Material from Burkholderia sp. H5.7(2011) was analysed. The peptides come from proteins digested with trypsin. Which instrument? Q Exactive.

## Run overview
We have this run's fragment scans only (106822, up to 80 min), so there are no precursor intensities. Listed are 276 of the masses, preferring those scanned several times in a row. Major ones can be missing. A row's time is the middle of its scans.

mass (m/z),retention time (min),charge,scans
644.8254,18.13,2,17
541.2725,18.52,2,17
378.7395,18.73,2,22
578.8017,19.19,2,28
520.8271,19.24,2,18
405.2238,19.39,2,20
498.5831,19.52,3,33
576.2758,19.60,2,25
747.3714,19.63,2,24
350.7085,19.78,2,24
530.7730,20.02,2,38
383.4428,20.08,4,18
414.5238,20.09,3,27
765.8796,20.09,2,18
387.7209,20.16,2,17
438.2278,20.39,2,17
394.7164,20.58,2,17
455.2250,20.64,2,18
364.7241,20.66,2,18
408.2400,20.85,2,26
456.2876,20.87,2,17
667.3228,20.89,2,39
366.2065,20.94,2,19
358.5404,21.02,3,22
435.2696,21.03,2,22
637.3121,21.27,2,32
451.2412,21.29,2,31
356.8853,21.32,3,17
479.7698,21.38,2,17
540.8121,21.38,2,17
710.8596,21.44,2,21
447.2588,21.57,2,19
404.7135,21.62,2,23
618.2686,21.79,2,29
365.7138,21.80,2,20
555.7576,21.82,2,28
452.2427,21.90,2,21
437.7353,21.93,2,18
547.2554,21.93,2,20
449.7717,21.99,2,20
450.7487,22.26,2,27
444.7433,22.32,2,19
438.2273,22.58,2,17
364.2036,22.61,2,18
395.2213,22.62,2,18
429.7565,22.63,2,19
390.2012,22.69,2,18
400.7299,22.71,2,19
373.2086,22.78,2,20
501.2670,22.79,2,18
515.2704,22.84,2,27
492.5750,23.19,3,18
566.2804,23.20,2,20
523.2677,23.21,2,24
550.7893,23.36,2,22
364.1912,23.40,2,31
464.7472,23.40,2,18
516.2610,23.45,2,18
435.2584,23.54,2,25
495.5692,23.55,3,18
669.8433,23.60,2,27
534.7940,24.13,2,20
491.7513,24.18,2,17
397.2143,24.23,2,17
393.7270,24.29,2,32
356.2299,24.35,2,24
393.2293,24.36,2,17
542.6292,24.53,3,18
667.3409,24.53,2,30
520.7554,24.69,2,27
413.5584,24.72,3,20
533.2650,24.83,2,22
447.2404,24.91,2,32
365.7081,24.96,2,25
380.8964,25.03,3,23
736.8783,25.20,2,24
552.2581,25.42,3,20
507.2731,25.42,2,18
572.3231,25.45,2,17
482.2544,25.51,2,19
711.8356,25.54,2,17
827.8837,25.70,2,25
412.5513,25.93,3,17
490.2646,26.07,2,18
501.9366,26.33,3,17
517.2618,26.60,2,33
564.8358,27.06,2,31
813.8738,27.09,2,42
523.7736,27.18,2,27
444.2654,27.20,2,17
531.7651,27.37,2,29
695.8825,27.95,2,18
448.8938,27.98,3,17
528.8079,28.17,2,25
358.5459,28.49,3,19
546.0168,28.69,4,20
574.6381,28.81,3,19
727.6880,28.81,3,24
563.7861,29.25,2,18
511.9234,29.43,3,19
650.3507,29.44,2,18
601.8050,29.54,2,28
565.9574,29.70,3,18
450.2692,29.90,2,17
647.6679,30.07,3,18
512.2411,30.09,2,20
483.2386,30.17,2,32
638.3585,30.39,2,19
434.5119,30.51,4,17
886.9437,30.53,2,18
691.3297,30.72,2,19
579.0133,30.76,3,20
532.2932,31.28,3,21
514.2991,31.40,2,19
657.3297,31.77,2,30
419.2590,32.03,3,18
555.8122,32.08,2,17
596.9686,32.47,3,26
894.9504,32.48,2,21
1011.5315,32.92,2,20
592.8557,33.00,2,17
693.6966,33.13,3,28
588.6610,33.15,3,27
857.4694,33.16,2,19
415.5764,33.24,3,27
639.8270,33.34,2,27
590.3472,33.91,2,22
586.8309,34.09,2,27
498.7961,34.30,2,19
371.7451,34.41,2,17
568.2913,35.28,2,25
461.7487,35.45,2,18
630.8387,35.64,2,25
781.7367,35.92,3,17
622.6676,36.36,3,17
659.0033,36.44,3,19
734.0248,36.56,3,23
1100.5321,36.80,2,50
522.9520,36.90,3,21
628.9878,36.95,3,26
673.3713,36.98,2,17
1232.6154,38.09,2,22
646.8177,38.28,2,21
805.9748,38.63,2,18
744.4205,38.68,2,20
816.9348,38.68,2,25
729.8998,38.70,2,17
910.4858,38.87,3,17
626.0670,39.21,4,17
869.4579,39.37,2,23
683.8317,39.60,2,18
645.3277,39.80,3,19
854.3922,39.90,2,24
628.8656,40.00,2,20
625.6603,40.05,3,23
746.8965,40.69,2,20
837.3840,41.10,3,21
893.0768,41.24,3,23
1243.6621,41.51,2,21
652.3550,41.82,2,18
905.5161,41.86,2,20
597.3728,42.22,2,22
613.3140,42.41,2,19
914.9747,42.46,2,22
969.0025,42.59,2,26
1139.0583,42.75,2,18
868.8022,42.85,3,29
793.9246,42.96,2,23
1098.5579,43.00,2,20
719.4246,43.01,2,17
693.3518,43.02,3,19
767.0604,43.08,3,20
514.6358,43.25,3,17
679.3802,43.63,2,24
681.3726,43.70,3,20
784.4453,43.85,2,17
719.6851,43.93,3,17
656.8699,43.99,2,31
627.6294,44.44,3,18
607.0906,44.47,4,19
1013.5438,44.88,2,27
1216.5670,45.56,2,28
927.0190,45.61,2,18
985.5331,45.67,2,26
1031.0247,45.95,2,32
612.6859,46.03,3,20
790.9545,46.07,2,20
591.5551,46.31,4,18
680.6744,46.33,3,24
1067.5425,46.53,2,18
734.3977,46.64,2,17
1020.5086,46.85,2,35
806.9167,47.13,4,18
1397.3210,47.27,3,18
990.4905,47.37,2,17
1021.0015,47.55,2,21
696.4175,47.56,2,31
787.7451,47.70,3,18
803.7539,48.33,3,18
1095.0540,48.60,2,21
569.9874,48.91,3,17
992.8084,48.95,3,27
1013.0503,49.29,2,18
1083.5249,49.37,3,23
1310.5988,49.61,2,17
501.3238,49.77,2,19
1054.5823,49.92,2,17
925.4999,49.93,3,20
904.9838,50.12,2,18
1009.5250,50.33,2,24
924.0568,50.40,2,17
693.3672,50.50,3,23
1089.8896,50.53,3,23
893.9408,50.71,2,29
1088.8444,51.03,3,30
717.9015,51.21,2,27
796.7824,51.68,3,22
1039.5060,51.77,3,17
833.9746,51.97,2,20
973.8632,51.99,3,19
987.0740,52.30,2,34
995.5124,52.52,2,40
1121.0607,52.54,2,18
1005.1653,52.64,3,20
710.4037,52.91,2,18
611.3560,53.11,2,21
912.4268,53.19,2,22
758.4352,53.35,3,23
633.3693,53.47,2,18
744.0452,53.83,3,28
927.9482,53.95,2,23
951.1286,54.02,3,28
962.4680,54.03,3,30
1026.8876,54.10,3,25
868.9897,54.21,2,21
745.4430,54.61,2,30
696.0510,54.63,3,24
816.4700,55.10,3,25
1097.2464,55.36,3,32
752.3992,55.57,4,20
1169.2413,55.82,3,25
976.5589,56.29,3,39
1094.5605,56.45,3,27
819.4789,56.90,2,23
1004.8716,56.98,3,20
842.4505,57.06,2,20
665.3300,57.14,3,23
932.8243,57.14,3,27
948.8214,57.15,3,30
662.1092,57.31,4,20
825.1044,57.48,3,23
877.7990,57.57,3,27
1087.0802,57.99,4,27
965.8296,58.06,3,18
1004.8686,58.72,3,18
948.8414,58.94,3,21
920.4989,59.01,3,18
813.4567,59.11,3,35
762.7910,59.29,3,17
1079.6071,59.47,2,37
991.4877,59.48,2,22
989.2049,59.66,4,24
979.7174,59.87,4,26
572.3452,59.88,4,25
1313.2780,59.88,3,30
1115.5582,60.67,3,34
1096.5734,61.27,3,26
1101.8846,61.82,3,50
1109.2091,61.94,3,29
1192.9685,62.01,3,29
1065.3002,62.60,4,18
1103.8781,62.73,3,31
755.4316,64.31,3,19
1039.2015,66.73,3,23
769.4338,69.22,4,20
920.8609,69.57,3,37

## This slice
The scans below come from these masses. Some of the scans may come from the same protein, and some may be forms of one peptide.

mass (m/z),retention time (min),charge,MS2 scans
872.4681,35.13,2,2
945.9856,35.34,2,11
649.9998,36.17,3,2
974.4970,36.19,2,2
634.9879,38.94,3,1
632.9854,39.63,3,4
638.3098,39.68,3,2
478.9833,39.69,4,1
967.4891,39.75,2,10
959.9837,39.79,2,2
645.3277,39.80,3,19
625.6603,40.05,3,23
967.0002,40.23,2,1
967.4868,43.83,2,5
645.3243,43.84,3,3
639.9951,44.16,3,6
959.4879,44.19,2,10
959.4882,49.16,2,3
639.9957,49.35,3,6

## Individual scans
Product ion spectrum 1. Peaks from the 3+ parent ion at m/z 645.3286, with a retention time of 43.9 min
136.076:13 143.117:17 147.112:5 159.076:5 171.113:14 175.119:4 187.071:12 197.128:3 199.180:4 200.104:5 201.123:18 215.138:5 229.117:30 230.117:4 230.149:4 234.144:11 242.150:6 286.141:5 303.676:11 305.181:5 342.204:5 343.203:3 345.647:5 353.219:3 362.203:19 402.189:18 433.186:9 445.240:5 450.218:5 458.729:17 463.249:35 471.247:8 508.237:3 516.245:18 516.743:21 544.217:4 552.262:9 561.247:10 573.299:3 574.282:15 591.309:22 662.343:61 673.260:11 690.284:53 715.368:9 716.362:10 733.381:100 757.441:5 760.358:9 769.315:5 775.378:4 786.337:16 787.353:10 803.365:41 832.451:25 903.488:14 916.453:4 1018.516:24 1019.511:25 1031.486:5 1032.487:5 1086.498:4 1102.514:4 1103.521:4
Peptide matches:
1. (+43.01)-M(+15.99)NKQELIDAVAAQTGASK (confidence 45%)
2. M(+15.99)NK(+43.01)QELIDAVAAQTGASK (confidence 40%)
The peaks do not settle the modification site.
Assignments (best match):
y8: 733.381
y7: 662.343
b5: 690.284
b6: 803.365
y5: 463.249
internal-ID: 229.117
y9: 832.451
y11 iso1: 1019.511
y11: 1018.516
y6: 591.309
b8(2+) iso1: 516.743
y4: 362.203
b8(2+): 516.245
b6(2+): 402.189
internal-ID-CO: 201.123
internal-AV-CO: 143.117
b7(2+): 458.729
b6-NH3: 786.337
y6-NH3: 574.282
y10: 903.488
internal-AV: 171.113
internal-DA: 187.071
y2: 234.144
b5-NH3: 673.260
y8-NH3: 716.362
b4: 561.247
b3: 433.186
y8-H2O: 715.368
internal-ELID: 471.247
internal-AVA: 242.150
b5(2+): 345.647
y1: 147.112
internal-DAV: 286.141
y3: 305.181
internal-TG: 159.076
b8 iso1: 1032.487
internal-AQ: 200.104
internal-LID: 342.204
b7-NH3(2+): 450.218
y5-H2O: 445.240
b8: 1031.486
b4-NH3: 544.217
b7: 916.453
b9 iso1: 1103.521
b9: 1102.514
a6: 775.378
y6-H2O: 573.299

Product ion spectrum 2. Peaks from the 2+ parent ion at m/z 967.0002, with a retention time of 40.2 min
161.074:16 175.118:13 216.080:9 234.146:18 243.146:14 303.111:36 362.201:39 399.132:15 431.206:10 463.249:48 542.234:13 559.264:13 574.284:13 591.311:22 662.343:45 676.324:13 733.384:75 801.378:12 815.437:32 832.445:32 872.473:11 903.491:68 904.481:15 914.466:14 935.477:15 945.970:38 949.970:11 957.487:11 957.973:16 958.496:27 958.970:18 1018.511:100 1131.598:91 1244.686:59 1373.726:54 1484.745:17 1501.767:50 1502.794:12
Peptide matches:
1. (+42.01)-M(+15.99)NKQELIDAVAAQTGASK (confidence 85%)
Assignments:
y11: 1018.511
y12: 1131.598
y8: 733.384
y10: 903.491
y13: 1244.686
y14: 1373.726
y15: 1501.767
y5: 463.249
y7: 662.343
y4: 362.201
y16(2+): 815.437
y9: 832.445
y6: 591.311
y2: 234.146
y15-NH3: 1484.745
precursor-H2O(2+): 957.973
internal-NK: 243.146
y6-NH3: 574.284
b4-H2O: 542.234
y17(2+): 872.473

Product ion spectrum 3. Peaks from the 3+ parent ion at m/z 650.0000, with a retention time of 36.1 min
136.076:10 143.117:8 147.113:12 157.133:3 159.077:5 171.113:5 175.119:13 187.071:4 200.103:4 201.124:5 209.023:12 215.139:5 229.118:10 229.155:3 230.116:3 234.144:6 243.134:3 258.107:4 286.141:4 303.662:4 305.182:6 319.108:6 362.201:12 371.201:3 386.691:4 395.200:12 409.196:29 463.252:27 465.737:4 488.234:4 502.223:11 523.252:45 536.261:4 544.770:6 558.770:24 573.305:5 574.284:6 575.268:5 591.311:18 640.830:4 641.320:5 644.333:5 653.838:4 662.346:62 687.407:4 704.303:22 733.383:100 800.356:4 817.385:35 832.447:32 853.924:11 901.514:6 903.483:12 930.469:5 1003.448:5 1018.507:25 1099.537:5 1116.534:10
Against scan 2, the neutral mass is about 14.99 Da heavier. The peaks in common include scan 2's y4, y5, y6, y7, y8, y9, y10 and y11.
Peptide matches:
1. (+57.02)-M(+15.99)NKQELIDAVAAQTGASK (confidence 65%)
Assignments:
y8: 733.383
y7: 662.346
b8(2+): 523.252
b6: 817.385
y9: 832.447
b6(2+): 409.196
y5: 463.252
y11: 1018.507
b9(2+): 558.770
b5: 704.303
y6: 591.311
y4: 362.201
y10: 903.483
y1: 147.113
internal-ID: 229.118
b9: 1116.534
internal-AV-CO: 143.117
y6-NH3: 574.284
y2: 234.144
b2: 319.108
y3: 305.182
internal-EL-CO: 215.139
internal-AV: 171.113
b7: 930.469
internal-TG: 159.077
internal-ID-CO: 201.124
internal-DA: 187.071
b7(2+): 465.737
internal-DAV: 286.141
internal-QE: 258.107
b6-NH3: 800.356
internal-AQ: 200.103
internal-EL: 243.134
internal-NKQ: 371.201

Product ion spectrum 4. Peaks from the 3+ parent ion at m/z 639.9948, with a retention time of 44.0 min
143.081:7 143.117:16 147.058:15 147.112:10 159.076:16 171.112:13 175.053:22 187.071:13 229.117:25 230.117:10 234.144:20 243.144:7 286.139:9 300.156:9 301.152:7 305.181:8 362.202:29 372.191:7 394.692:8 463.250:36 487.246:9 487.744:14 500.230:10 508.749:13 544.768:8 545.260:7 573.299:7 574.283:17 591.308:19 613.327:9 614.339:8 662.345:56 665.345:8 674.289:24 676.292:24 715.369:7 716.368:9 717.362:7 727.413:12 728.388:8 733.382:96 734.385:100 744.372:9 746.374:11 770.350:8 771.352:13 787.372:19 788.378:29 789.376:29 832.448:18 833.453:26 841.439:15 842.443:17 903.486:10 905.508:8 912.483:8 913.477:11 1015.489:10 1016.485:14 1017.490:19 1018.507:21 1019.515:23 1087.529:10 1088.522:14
Compared with scan 2, the neutral mass is about 15.02 Da lighter. Shared peaks include scan 2's y4, y5, y6, y7, y8, y9, y10 and y11.
Peptide matches:
1. MNK(+43.01)QELIDAVAAQTGASK (confidence 65%)
2. (+43.01)-MNKQELIDAVAAQTGASK (confidence 20%)
The peaks do not settle the modification site.
Assignments (best match):
y8: 733.382
y7: 662.345
y5: 463.250
y4: 362.202
b5: 674.289
y11 iso1: 1019.515
y11: 1018.507
y2: 234.144
y6: 591.308
b6: 787.372
y9: 832.448
y6-NH3: 574.283
y10: 903.486
y1: 147.112
b8: 1015.489
internal-IDA: 300.156
internal-DAV: 286.139
b6-NH3: 770.350
y3: 305.181
y6-H2O: 573.299
internal-AQT: 301.152
y8-H2O: 715.369

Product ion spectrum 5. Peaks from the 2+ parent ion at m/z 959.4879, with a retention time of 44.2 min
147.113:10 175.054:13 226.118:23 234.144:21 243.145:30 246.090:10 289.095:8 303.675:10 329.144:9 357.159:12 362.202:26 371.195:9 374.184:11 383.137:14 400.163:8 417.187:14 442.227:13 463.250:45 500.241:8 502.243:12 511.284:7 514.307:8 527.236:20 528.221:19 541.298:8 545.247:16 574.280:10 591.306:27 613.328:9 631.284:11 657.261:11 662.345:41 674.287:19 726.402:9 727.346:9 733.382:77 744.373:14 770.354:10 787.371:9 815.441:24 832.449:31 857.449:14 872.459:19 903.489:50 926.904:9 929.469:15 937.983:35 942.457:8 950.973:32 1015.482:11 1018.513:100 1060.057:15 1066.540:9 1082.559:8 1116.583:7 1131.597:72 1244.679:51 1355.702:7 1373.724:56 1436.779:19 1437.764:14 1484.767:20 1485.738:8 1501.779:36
Compared with scan 2, the neutral mass is about 15.02 Da lighter. The peaks in common include scan 2's y10, y11, y12, y13, y14, y15, y16(2+) and y17(2+).
Peptide matches:
1. (+43.01)-MNKQELIDAVAAQTGASK (confidence 80%)
2. MNK(+43.01)QELIDAVAAQTGASK (confidence 10%)
The peaks do not settle the modification site.
Assignments (best match):
y11: 1018.513
y8: 733.382
y12: 1131.597
y14: 1373.724
y13: 1244.679
y10: 903.489
y5: 463.250
y7: 662.345
y15: 1501.779
precursor-NH3(2+): 950.973
y9: 832.449
internal-NK: 243.145
y6: 591.306
y4: 362.202
y16(2+): 815.441
y2: 234.144
y15-NH3: 1484.767
b4-H2O: 527.236
y17(2+): 872.459
b5: 674.287
b4-NH3: 528.221
b4: 545.247
b3: 417.187
b1: 175.054
b5-NH3: 657.261
b8: 1015.482
y6-NH3: 574.280
y1: 147.113
b6-NH3: 770.354
b6: 787.371
b2: 289.095
b3-NH3: 400.163
internal-NKQE: 500.241
y14-H2O: 1355.702

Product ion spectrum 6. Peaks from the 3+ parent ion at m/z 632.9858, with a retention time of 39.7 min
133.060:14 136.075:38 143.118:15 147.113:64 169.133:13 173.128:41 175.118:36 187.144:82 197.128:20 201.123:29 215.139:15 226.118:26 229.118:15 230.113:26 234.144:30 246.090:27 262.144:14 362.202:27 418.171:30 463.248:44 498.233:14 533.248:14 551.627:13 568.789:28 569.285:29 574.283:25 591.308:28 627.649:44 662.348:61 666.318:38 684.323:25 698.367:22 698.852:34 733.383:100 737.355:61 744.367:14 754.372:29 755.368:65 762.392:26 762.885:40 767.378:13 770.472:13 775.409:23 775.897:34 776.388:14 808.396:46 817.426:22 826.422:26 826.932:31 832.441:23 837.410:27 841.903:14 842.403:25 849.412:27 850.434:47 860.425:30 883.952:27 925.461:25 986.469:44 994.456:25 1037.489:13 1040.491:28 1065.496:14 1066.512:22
Relative to scan 2, the neutral mass is about 36.05 Da lighter. Shared peaks include that scan's y2, y4, y5, y6, y7, y8 and y9.
Peptide matches:
1. MNKQELIDAVAAQTGASK and a sodium ion in place of a proton (+21.982 Da), position not fixed by the fragments (confidence 90%)
Assignments:
y8: 733.383
y1: 147.113
y7: 662.348
y5: 463.248
y2: 234.144
y11: 1040.491
y6: 591.308
y12-NH3(2+): 568.789
y4: 362.202
b2: 246.090
internal-TGA: 230.113
y16(2+): 826.422
y15(2+): 762.392
y6-NH3: 574.283
b8: 994.456
y9: 832.441
y14(2+): 698.367
y16-H2O(2+): 817.426
b9: 1065.496
b6: 744.367
b9(2+): 533.248

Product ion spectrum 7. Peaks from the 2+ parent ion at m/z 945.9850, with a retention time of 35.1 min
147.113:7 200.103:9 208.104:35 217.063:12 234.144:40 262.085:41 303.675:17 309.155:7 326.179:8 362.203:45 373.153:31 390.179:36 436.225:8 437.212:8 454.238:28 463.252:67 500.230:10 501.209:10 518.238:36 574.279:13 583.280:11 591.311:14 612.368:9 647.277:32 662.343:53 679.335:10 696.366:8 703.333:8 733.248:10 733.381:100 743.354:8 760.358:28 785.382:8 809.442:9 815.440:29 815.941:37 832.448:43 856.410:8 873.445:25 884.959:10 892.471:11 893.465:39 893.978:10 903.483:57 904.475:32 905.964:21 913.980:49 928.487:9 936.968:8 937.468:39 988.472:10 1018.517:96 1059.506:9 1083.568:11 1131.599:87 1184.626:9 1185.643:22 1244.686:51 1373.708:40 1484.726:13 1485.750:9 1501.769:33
Compared with scan 2, the neutral mass is about 42.03 Da lighter. Recurring here: that scan's y9, y10, y11, y12, y13, y14, y15 and y16(2+).
Peptide matches:
1. M(+15.99)NKQELIDAVAAQTGASK (confidence 99%)
Assignments:
y8: 733.381
y11: 1018.517
y12: 1131.599
y5: 463.252
y10: 903.483
y7: 662.343
y13: 1244.686
precursor-CH4SO(2+): 913.980
y4: 362.203
y9: 832.448
b2: 262.085
y14: 1373.708
y2: 234.144
precursor-NH3(2+): 937.468
y16(2+) iso1: 815.941
b4: 518.238
b3: 390.179
y15: 1501.769
b5: 647.277
b3-NH3: 373.153
y16(2+): 815.440
b6: 760.358
b4-CH4SO: 454.238
b7: 873.445
y6: 591.311
y6-NH3: 574.279
b5-CH4SO: 583.280
b4-NH3: 501.209
b4-H2O: 500.230
b8: 988.472
b7-CH4SO: 809.442
internal-AQ: 200.103
b9: 1059.506
precursor-H2O(2+): 936.968
b6-CH4SO: 696.366
b7-NH3: 856.410
b3-CH4SO: 326.179
b15-NH3(2+): 785.382
y1: 147.113

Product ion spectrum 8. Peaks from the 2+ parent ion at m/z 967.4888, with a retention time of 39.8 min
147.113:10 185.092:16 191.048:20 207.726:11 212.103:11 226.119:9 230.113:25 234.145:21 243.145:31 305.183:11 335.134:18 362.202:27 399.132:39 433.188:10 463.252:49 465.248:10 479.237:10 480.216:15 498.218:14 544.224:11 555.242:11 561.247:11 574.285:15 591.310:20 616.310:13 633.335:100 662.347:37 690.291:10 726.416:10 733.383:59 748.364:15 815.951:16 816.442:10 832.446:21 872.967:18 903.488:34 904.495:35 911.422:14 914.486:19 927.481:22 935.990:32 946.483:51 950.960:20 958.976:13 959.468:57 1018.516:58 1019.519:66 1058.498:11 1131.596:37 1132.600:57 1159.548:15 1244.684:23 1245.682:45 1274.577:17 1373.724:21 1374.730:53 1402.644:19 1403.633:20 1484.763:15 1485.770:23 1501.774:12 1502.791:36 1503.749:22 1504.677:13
Relative to scan 7, the neutral mass is about 43.01 Da heavier. The peaks in common include scan 7's y8, y9, y10, y11, y12, y13, y14 and y15. Moved by the same mass: that scan's b3 to 433.188, b4 to 561.247, b5 to 690.291.
Peptide matches:
1. M(+15.99)NK(+43.01)QELIDAVAAQTGASK (confidence 55%)
2. (+43.01)-M(+15.99)NKQELIDAVAAQTGASK (confidence 35%)
The peaks do not settle the modification site.
Assignments (best match):
y11 iso1: 1019.519
y8: 733.383
y11: 1018.516
y5: 463.252
y7: 662.347
y12: 1131.596
y10 iso1: 904.495
y10: 903.488
y4: 362.202
internal-TGA: 230.113
y13: 1244.684
y15-NH3 iso1: 1485.770
y2: 234.145
y9: 832.446
y14: 1373.724
y6: 591.310
y15-NH3: 1484.763
y6-NH3: 574.285
precursor-NH3(2+): 958.976
y15: 1501.774
b4-NH3: 544.224
y3: 305.183
internal-TGA-H2O: 212.103
b4: 561.247
b5: 690.291
y1: 147.113
b3: 433.188

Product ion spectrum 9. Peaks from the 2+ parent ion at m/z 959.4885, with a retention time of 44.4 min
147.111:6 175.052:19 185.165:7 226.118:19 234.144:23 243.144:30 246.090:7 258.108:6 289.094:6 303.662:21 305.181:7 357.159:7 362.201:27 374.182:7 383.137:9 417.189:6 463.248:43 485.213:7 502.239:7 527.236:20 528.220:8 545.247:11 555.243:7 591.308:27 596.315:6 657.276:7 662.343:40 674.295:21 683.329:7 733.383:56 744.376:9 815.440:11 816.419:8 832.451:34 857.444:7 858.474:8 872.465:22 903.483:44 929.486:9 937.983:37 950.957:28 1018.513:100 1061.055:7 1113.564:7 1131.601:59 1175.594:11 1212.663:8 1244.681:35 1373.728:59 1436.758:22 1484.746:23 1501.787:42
Relative to scan 6, the neutral mass is about 21.03 Da heavier. The peaks in common include that scan's y1, y2, y4, y5, y6, y7, y8 and y9.
Peptide matches:
1. (+43.01)-MNKQELIDAVAAQTGASK (confidence 70%)
2. MNK(+43.01)QELIDAVAAQTGASK (confidence 20%)
The peaks do not settle the modification site.
Assignments (best match):
y11: 1018.513
y14: 1373.728
y12: 1131.601
y8: 733.383
y10: 903.483
y5: 463.248
y15: 1501.787
y7: 662.343
y13: 1244.681
y9: 832.451
internal-NK: 243.144
precursor-NH3(2+): 950.957
y4: 362.201
y6: 591.308
y2: 234.144
y15-NH3: 1484.746
y17(2+): 872.465
b5: 674.295
b4-H2O: 527.236
b1: 175.052
y16(2+): 815.440
b4: 545.247
b4-NH3: 528.220
b5-NH3: 657.276
y3: 305.181
b3: 417.189
b2: 289.094
internal-QE: 258.108
y1: 147.111

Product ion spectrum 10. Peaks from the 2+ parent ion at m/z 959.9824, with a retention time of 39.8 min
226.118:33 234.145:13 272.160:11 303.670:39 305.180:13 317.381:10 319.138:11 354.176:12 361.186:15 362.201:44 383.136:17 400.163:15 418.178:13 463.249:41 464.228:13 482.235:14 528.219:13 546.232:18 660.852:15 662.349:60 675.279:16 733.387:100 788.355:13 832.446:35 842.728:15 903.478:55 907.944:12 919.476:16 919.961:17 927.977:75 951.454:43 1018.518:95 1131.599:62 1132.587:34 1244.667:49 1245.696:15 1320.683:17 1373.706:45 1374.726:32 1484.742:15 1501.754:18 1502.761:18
Compared with scan 7, the neutral mass is about 27.99 Da heavier. The peaks in common include scan 7's y7, y8, y9, y10, y11, y12, y13 and y14. Moved by the same mass: that scan's b3 to 418.178, b4 to 546.232, b5 to 675.279, b6 to 788.355.
Peptide matches:
1. M(+15.99)NK(+27.99)QELIDAVAAQTGASK (confidence 75%)
2. (+27.99)-M(+15.99)NKQELIDAVAAQTGASK (confidence 10%)
The peaks do not settle the modification site.
Assignments (best match):
y8: 733.387
y11: 1018.518
precursor-CH4SO(2+): 927.977
y12: 1131.599
y7: 662.349
y10: 903.478
y13: 1244.667
y14: 1373.706
y4: 362.201
precursor-NH3(2+): 951.454
y5: 463.249
y9: 832.446
b4: 546.232
b5: 675.279
y15-NH3: 1484.742
b3-H2O: 400.163
b4-CH4SO: 482.235
b3: 418.178
b6: 788.355
b4-H2O: 528.219
y3: 305.180
y2: 234.145
b3-CH4SO: 354.176

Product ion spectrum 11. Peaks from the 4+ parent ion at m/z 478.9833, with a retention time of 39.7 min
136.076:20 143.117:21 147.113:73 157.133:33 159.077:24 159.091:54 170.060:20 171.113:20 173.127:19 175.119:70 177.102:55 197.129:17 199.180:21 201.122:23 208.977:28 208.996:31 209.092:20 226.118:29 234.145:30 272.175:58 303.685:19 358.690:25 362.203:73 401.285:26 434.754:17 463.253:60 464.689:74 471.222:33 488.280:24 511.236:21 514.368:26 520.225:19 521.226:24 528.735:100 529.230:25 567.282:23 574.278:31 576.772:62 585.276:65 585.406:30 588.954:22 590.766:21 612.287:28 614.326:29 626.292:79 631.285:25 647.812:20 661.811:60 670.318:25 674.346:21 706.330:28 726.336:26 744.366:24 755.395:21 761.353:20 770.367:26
Compared with scan 6, this peptide measures about 15.97 Da heavier. Shared peaks include that scan's b6, y1, y2, y4 and y5. Moved by the same mass, divided by the ion's charge: scan 6's y15(2+) to 770.367.
Peptide matches:
1. MNKQELIDAVAAQTGASK with a calcium ion in place of two protons (+37.947 Da) (unlocalised) (confidence 90%)
Assignments:
y11(2+): 528.735
b11(2+): 626.292
y4: 362.203
y1: 147.113
y12(2+): 585.276
y12-NH3(2+): 576.772
b12(2+): 661.811
y5: 463.253
y6-NH3: 574.278
y2: 234.145
y14(2+): 706.330
y15(2+): 770.367
b5: 631.285
internal-TG: 159.077
b6: 744.366
internal-AV-CO: 143.117
b10(2+): 590.766
internal-AV: 171.113
y15-H2O(2+): 761.353
y11-NH3(2+): 520.225

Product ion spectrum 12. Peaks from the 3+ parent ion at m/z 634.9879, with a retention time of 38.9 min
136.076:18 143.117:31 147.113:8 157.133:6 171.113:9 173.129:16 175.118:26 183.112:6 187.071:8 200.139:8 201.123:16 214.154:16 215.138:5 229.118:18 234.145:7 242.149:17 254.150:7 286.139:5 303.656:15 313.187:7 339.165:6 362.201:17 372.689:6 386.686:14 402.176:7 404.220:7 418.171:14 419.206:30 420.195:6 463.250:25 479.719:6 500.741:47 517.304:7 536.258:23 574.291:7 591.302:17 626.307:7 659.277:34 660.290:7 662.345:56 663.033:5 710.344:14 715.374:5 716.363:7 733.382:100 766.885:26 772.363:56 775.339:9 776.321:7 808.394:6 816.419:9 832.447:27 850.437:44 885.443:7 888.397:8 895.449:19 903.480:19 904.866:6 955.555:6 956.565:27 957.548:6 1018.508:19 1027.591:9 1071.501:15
Compared with scan 6, the neutral mass is about 6.01 Da heavier. Shared peaks include scan 6's y1, y2, y4, y5, y6, y7, y8 and y9. Moved by the same mass, divided by the ion's charge: scan 6's b9 to 1071.501, b9(2+) to 536.258.
Peptide matches:
1. (+27.99)-MNKQELIDAVAAQTGASK (confidence 75%)
2. MNK(+27.99)QELIDAVAAQTGASK (confidence 5%)
The peaks do not settle the modification site.
Assignments (best match):
y8: 733.382
y7: 662.345
b6: 772.363
b8(2+): 500.741
b5: 659.277
internal-AV-CO: 143.117
y9: 832.447
y5: 463.250
b9(2+): 536.258
y11: 1018.508
y10: 903.480
internal-ID: 229.118
y4: 362.201
y6: 591.302
internal-AVA: 242.149
internal-ID-CO: 201.123
b9: 1071.501
b6(2+): 386.686
internal-AV: 171.113
internal-DA: 187.071
y1: 147.113
y6-NH3: 574.291
y2: 234.145
y8-NH3: 716.363
b7: 885.443
internal-AVAA: 313.187
b3: 402.176
internal-DAV: 286.139
y8-H2O: 715.374

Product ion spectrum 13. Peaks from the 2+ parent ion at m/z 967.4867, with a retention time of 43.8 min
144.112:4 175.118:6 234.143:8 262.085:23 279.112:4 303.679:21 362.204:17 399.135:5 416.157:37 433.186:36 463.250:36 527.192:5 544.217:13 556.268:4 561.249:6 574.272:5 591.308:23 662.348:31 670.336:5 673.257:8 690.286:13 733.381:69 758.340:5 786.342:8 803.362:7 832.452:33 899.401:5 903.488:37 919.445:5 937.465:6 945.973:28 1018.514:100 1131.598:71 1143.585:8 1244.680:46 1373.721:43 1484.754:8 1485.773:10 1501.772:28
Relative to scan 7, this peptide measures about 43.00 Da heavier. The peaks in common include scan 7's y8, y9, y10, y11, y12, y13, y14 and y15. Shifted by that mass: that scan's b3 to 433.186, b4 to 561.249, b5 to 690.286, b6 to 803.362.
Peptide matches:
1. M(+15.99)NK(+43.01)QELIDAVAAQTGASK (confidence 90%)
Assignments:
y11: 1018.514
y12: 1131.598
y8: 733.381
y13: 1244.680
y14: 1373.721
y10: 903.488
b3-NH3: 416.157
y5: 463.250
b3: 433.186
y9: 832.452
y7: 662.348
y15: 1501.772
b2: 262.085
y6: 591.308
y4: 362.204
b5: 690.286
b4-NH3: 544.217
y15-NH3: 1484.754
y2: 234.143
b5-NH3: 673.257
b6-NH3: 786.342
b6: 803.362
b4: 561.249

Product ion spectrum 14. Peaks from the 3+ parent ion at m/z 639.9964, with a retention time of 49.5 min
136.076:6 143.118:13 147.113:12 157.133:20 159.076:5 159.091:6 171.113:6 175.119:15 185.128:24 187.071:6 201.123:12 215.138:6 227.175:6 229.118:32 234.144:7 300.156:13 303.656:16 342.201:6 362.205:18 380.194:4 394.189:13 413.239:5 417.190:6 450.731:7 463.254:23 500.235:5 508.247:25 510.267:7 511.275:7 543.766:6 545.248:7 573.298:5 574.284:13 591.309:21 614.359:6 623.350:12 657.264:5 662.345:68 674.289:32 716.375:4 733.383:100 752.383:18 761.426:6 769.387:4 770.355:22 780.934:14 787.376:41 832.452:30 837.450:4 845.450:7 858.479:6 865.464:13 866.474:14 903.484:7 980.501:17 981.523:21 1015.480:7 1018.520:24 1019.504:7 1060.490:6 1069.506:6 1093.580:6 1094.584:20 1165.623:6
Compared with scan 13, this peptide measures about 15.99 Da lighter. Recurring here: scan 13's y4, y5, y6, y7, y8, y9, y10 and y11. Moved by the same mass: that scan's b3 to 417.190, b4 to 545.248, b5 to 674.289, b6 to 787.376.
Peptide matches:
1. (+43.01)-MNKQELIDAVAAQTGASK (confidence 70%)
2. MNK(+43.01)QELIDAVAAQTGASK (confidence 15%)
The peaks do not settle the modification site.
Assignments (best match):
y8: 733.383
y7: 662.345
b6: 787.376
b5: 674.289
internal-ID: 229.118
y9: 832.452
b8(2+): 508.247
y11: 1018.520
y5: 463.254
b6-NH3: 770.355
y6: 591.309
y4: 362.205
internal-AV-CO: 143.118
y6-NH3: 574.284
b6(2+): 394.189
internal-IDA: 300.156
internal-ID-CO: 201.123
y1: 147.113
y10: 903.484
b8: 1015.480
y2: 234.144
b7(2+): 450.731
b4: 545.248
internal-LID: 342.201
b9(2+): 543.766
internal-LI: 227.175
b3: 417.190
b9-NH3: 1069.506
internal-DA: 187.071
internal-AV: 171.113
internal-TG: 159.076
internal-LIDA: 413.239
b5-NH3: 657.264
y6-H2O: 573.298

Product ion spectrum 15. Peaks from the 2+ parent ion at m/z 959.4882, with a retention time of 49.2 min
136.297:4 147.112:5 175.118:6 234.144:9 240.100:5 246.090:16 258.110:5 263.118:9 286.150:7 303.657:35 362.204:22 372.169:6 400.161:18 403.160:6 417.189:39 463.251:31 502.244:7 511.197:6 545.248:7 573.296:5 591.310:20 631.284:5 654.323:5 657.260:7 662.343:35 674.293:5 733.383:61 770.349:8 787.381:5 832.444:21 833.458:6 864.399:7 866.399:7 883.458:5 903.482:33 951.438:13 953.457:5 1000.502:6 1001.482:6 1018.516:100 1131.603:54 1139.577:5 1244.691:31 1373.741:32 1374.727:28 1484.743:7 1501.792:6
Against scan 13, the neutral mass is about 16.00 Da lighter. Recurring here: that scan's y8, y9, y10, y11, y12, y13, y14 and y15. Moved by the same mass: scan 13's b2 to 246.090, b3 to 417.189, b4 to 545.248, b5 to 674.293, b6 to 787.381.
Peptide matches:
1. MNK(+43.01)QELIDAVAAQTGASK (confidence 90%)
Assignments:
y11: 1018.516
y8: 733.383
y12: 1131.603
b3: 417.189
y7: 662.343
y10: 903.482
y14: 1373.741
y5: 463.251
y13: 1244.691
y4: 362.204
y9: 832.444
y6: 591.310
b3-NH3: 400.161
b2: 246.090
y2: 234.144
b6-NH3: 770.349
b5-NH3: 657.260
internal-NK(+43.01): 286.150
b4: 545.248
y15-NH3: 1484.743
y11-H2O: 1000.502
y11-NH3: 1001.482
y15: 1501.792
b5: 674.293
b6: 787.381
y6-H2O: 573.296
internal-QE: 258.110
internal-QE-H2O: 240.100
y1: 147.112

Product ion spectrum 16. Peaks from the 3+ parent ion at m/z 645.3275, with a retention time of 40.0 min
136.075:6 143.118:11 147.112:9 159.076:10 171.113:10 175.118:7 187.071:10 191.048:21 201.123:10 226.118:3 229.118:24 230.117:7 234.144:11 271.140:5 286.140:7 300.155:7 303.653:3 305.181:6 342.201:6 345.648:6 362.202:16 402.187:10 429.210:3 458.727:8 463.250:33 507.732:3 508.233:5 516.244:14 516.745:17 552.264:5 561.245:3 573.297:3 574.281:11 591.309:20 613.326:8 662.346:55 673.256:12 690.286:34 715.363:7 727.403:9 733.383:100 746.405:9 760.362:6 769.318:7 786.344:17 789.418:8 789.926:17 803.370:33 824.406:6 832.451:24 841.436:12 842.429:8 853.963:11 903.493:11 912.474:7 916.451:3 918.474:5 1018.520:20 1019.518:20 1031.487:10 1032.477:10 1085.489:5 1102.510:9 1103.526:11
The same neutral mass as scan 13, at another charge, but 4 min earlier. A modification may sit on another residue here, which would move the fragments between the two sites. Recurring here: scan 13's y4, y5, y6, y7, y8, y9, y10 and y11.
Peptide matches:
1. (+43.01)-M(+15.99)NKQELIDAVAAQTGASK (confidence 65%)
2. M(+15.99)NK(+43.01)QELIDAVAAQTGASK (confidence 20%)
The peaks do not settle the modification site.
Assignments (best match):
y8: 733.383
y7: 662.346
b5: 690.286
y5: 463.250
b6: 803.370
internal-ID: 229.118
y9: 832.451
b1: 191.048
y6: 591.309
y11 iso1: 1019.518
y11: 1018.520
b6-NH3: 786.344
b8(2+) iso1: 516.745
y4: 362.202
b8(2+): 516.244
b5-NH3: 673.256
y10: 903.493
y2: 234.144
internal-AV-CO: 143.118
y6-NH3: 574.281
internal-AV: 171.113
b8: 1031.487
internal-TG: 159.076
internal-ID-CO: 201.123
internal-DA: 187.071
b6(2+): 402.187
y1: 147.112
b9: 1102.510
b7(2+): 458.727
internal-IDA: 300.155
internal-DAV: 286.140
internal-LID: 342.201
b5(2+): 345.648
y3: 305.181
b9-NH3: 1085.489
internal-AAQ: 271.140
y6-H2O: 573.297
b4: 561.245
b7: 916.451
b8-NH3(2+): 507.732

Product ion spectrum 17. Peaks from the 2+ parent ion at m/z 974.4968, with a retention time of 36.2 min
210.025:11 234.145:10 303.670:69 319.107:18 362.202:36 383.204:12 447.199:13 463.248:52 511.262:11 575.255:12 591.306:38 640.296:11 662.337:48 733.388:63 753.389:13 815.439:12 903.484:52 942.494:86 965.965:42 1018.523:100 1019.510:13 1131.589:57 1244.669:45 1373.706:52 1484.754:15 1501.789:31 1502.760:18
Against scan 7, this peptide measures about 57.02 Da heavier. Shared peaks include scan 7's y8, y10, y11, y12, y13, y14, y15 and y16(2+). Shifted by that mass: that scan's b2 to 319.107, b3 to 447.199, b4 to 575.255.
Peptide matches:
1. (+57.02)-M(+15.99)NKQELIDAVAAQTGASK (confidence 75%)
Assignments:
y11: 1018.523
precursor-CH4SO(2+): 942.494
y8: 733.388
y12: 1131.589
y5: 463.248
y10: 903.484
y14: 1373.706
y7: 662.337
y13: 1244.669
precursor-NH3(2+): 965.965
y6: 591.306
y4: 362.202
y15: 1501.789
b2: 319.107
y15-NH3: 1484.754
b6-CH4SO: 753.389
b3: 447.199
b3-CH4SO: 383.204
y16(2+): 815.439
b4: 575.255
b4-CH4SO: 511.262
y2: 234.145

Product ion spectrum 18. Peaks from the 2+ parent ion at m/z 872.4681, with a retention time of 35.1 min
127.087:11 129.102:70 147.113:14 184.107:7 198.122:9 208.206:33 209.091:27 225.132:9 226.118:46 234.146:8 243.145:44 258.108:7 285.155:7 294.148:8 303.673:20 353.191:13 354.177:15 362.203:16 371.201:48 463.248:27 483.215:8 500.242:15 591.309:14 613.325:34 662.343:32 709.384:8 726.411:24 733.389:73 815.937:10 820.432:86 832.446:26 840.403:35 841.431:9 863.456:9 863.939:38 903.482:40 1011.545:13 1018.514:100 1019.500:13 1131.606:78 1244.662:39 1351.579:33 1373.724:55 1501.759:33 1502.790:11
Against scan 7, the neutral mass is about 147.03 Da lighter. Shared peaks include that scan's y8, y9, y10, y11, y12, y13, y14 and y15. Shifted by that mass: scan 7's b3 to 243.145 (b2 here), b4 to 371.201 (b3 here), b5 to 500.242 (b4 here), b6 to 613.325 (b5 here), b7 to 726.411 (b6 here).
Peptide matches:
1. NKQELIDAVAAQTGASK (confidence 99%)
Assignments:
y11: 1018.514
y12: 1131.606
y8: 733.389
y1-H2O: 129.102
y14: 1373.724
b3: 371.201
b2-NH3: 226.118
b2: 243.145
y10: 903.482
y13: 1244.662
precursor-NH3(2+): 863.939
b5: 613.325
y15: 1501.759
y7: 662.343
y5: 463.248
y9: 832.446
b6: 726.411
y4: 362.203
b3-NH3: 354.177
b4: 500.242
y1: 147.113
y6: 591.309
b3-H2O: 353.191
b9: 1011.545
precursor-H2O(2+): 863.456
b7: 841.431
b2-H2O: 225.132
b4-NH3: 483.215
b6-NH3: 709.384
y2: 234.146
internal-QE: 258.108

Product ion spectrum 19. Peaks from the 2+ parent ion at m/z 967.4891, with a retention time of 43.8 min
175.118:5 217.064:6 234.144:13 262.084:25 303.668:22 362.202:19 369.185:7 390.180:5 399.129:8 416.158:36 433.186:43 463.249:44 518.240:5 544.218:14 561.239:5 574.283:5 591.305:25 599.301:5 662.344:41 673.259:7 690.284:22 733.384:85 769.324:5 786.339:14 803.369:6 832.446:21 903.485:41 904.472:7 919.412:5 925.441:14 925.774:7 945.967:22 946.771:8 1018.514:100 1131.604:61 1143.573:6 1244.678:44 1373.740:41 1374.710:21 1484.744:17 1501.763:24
The same precursor as scan 13 and at about the same time. Recurring here: scan 13's y7, y8, y9, y10, y11, y12, y13 and y15.
Peptide matches:
1. M(+15.99)NK(+43.01)QELIDAVAAQTGASK (confidence 90%)
Assignments:
y11: 1018.514
y8: 733.384
y12: 1131.604
y5: 463.249
y13: 1244.678
b3: 433.186
y10: 903.485
y7: 662.344
b3-NH3: 416.158
b2: 262.084
y6: 591.305
y15: 1501.763
b5: 690.284
y9: 832.446
y4: 362.202
y15-NH3: 1484.744
b4-NH3: 544.218
b6-NH3: 786.339
y2: 234.144
b3-CH4SO: 369.185
b5-NH3: 673.259
b6: 803.369
b4: 561.239
y6-NH3: 574.283

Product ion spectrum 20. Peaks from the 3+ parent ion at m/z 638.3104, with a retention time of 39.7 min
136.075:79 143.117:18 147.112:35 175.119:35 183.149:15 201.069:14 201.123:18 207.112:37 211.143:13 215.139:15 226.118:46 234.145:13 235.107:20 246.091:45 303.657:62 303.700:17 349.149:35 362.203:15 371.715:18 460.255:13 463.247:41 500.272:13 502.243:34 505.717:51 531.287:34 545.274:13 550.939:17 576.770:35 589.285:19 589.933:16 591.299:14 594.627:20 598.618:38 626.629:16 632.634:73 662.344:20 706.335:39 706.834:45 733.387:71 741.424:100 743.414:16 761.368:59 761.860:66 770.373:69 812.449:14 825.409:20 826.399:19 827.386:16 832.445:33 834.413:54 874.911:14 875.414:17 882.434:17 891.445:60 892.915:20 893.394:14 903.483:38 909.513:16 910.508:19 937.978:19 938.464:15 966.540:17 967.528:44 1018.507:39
Same neutral mass as scan 11, at another charge and at about the same time. A modification may sit on another residue here, which would move the fragments between the two sites. The peaks in common include that scan's y1, y2, y4, y5, y14(2+) and y15(2+).
Peptide matches:
1. MNKQELIDAVAAQTGASK + a calcium ion in place of two protons (+37.947 Da) (site open) (confidence 90%)
Assignments:
precursor-NH3(3+): 632.634
y8: 733.387
y15(2+): 770.373
y15-NH3(2+): 761.860
y17(2+): 891.445
y15-H2O(2+): 761.368
y16(2+): 834.413
b8(2+): 505.717
y14(2+) iso1: 706.834
b2: 246.091
y5: 463.247
y14(2+): 706.335
y11: 1018.507
y10: 903.483
y1: 147.112
b4: 502.243
y9: 832.445
y16-H2O(2+): 825.409
y17(3+): 594.627
y7: 662.344
b17-H2O(2+) iso1: 875.414
y17-H2O(2+): 882.434
y4: 362.203
b17-H2O(2+): 874.911
y6: 591.299
y2: 234.145

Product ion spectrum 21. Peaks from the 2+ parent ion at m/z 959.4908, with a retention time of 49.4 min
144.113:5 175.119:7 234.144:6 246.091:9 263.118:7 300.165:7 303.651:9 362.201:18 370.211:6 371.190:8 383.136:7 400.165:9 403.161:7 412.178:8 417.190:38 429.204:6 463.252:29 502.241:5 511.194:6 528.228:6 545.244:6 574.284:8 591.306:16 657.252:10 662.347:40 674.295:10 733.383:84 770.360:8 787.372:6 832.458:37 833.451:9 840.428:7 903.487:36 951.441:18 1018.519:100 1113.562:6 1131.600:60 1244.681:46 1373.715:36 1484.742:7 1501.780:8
The same precursor as scan 15 and at about the same time. The peaks in common include that scan's y8, y9, y10, y11, y12, y13, y14 and y15.
Peptide matches:
1. MNK(+43.01)QELIDAVAAQTGASK (confidence 90%)
Assignments:
y11: 1018.519
y8: 733.383
y12: 1131.600
y13: 1244.681
y7: 662.347
b3: 417.190
y9: 832.458
y10: 903.487
y14: 1373.715
y5: 463.252
y4: 362.201
y6: 591.306
b5: 674.295
b3-NH3: 400.165
b2: 246.091
b6-NH3: 770.360
y15: 1501.780
internal-QEL: 371.190
y6-NH3: 574.284
y15-NH3: 1484.742
internal-K(+43.01)Q: 300.165
b4: 545.244
b6: 787.372
y2: 234.144
internal-VAAQ: 370.211
b4-NH3: 528.228

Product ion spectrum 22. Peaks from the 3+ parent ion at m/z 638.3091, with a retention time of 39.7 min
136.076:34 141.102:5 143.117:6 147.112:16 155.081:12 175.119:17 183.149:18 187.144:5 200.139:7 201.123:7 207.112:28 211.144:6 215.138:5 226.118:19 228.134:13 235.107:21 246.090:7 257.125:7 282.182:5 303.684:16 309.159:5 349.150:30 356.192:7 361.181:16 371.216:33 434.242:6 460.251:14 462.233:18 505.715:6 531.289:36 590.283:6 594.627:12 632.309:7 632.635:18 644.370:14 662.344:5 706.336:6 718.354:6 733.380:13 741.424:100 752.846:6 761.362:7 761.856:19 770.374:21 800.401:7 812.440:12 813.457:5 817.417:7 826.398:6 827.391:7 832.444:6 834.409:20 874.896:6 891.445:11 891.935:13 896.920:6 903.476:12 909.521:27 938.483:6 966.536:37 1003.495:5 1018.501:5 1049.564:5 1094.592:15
Same neutral mass as scan 11, at another charge and at about the same time. A modification may sit on another residue here, which would move the fragments between the two sites. Recurring here: scan 11's y1, y14(2+) and y15(2+).
Peptide matches:
1. MNKQELIDAVAAQTGASK + a calcium ion in place of two protons (+37.947 Da) (site open) (confidence 90%)
Assignments:
y15(2+): 770.374
y16(2+): 834.409
y15-NH3(2+): 761.856
precursor-NH3(3+): 632.635
y1: 147.112
y8: 733.380
y17(3+): 594.627
y10: 903.476
y17(2+): 891.445
precursor-H2O(3+): 632.309
b2: 246.090
y15-H2O(2+): 761.362
b17-H2O(2+): 874.896
y9: 832.444
y14(2+): 706.336
b8(2+): 505.715
y7: 662.344
y11: 1018.501

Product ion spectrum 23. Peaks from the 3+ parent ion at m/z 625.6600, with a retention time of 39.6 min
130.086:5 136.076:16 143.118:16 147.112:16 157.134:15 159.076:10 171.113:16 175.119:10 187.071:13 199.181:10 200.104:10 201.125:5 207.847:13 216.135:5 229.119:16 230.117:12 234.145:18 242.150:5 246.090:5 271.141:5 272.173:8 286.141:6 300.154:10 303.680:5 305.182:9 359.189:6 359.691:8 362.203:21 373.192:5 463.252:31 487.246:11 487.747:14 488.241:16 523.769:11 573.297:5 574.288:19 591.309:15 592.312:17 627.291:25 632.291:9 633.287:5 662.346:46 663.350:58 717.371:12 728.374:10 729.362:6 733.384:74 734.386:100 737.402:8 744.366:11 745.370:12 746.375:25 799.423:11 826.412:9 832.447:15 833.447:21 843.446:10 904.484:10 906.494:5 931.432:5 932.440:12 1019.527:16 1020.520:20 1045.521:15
Relative to scan 7, this peptide measures about 16.00 Da lighter. The peaks in common include that scan's y1, y2, y4, y5, y6, y7, y8 and y9. Moved by the same mass: that scan's b2 to 246.090, b6 to 744.366.
Peptide matches:
1. MNKQELIDAVAAQTGASK (confidence 99%)
Assignments:
y8: 733.384
y7: 662.346
y5: 463.252
y4: 362.203
y6-NH3: 574.288
y2: 234.145
y1: 147.112
y6: 591.309
y9: 832.447
b6: 744.366
internal-IDA: 300.154
y3: 305.182
internal-DAV: 286.141
y6-H2O: 573.297
b2: 246.090
internal-AVA: 242.150
y1-NH3: 130.086
internal-AAQ: 271.141
y2-H2O: 216.135

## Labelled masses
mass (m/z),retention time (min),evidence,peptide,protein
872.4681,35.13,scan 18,NKQELIDAVAAQTGASK,hupB
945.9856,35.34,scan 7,M(+15.99)NKQELIDAVAAQTGASK,hupB
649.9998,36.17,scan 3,(+57.02)-M(+15.99)NKQELIDAVAAQTGASK (uncertain),"hupB, if the peptide is right"
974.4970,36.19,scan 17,(+57.02)-M(+15.99)NKQELIDAVAAQTGASK (uncertain),"hupB, if the peptide is right"
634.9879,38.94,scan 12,(+27.99)-MNKQELIDAVAAQTGASK (uncertain),"hupB, if the peptide is right"
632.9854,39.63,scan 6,MNKQELIDAVAAQTGASK with a sodium ion in place of a proton (+21.982 Da); the site is not settled,hupB
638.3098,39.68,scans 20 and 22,"MNKQELIDAVAAQTGASK plus a calcium ion in place of two protons (+37.947 Da), site not determined",hupB
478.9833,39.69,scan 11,"MNKQELIDAVAAQTGASK plus a calcium ion in place of two protons (+37.947 Da), site not determined",hupB
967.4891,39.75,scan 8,M(+15.99)NK(+43.01)QELIDAVAAQTGASK (site uncertain),hupB
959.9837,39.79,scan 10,M(+15.99)NK(+27.99)QELIDAVAAQTGASK (site uncertain),hupB
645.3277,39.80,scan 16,(+43.01)-M(+15.99)NKQELIDAVAAQTGASK (site uncertain),hupB
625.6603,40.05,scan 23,MNKQELIDAVAAQTGASK,hupB
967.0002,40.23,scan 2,(+42.01)-M(+15.99)NKQELIDAVAAQTGASK,hupB
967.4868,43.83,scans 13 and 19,M(+15.99)NK(+43.01)QELIDAVAAQTGASK,hupB
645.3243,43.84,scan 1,(+43.01)-M(+15.99)NKQELIDAVAAQTGASK (site uncertain),hupB
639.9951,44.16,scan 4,MNK(+43.01)QELIDAVAAQTGASK (site uncertain),hupB
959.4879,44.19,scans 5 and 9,(+43.01)-MNKQELIDAVAAQTGASK (site uncertain),hupB
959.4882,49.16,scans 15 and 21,MNK(+43.01)QELIDAVAAQTGASK,hupB
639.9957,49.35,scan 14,(+43.01)-MNKQELIDAVAAQTGASK (site uncertain),hupB

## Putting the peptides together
- Scans 1, 2, 4, 5, 6, 7, 8, 9, 10, 11, 13, 14, 15, 16, 18, 19, 20, 21, 22 and 23: 2 peptides of Bacterial DNA-binding family protein (hupB, A0A081V8L5, Burkholderia cepacia). These scans cover residues 1-18 of its 92 residues. Scans 3, 12 and 17 may belong here too.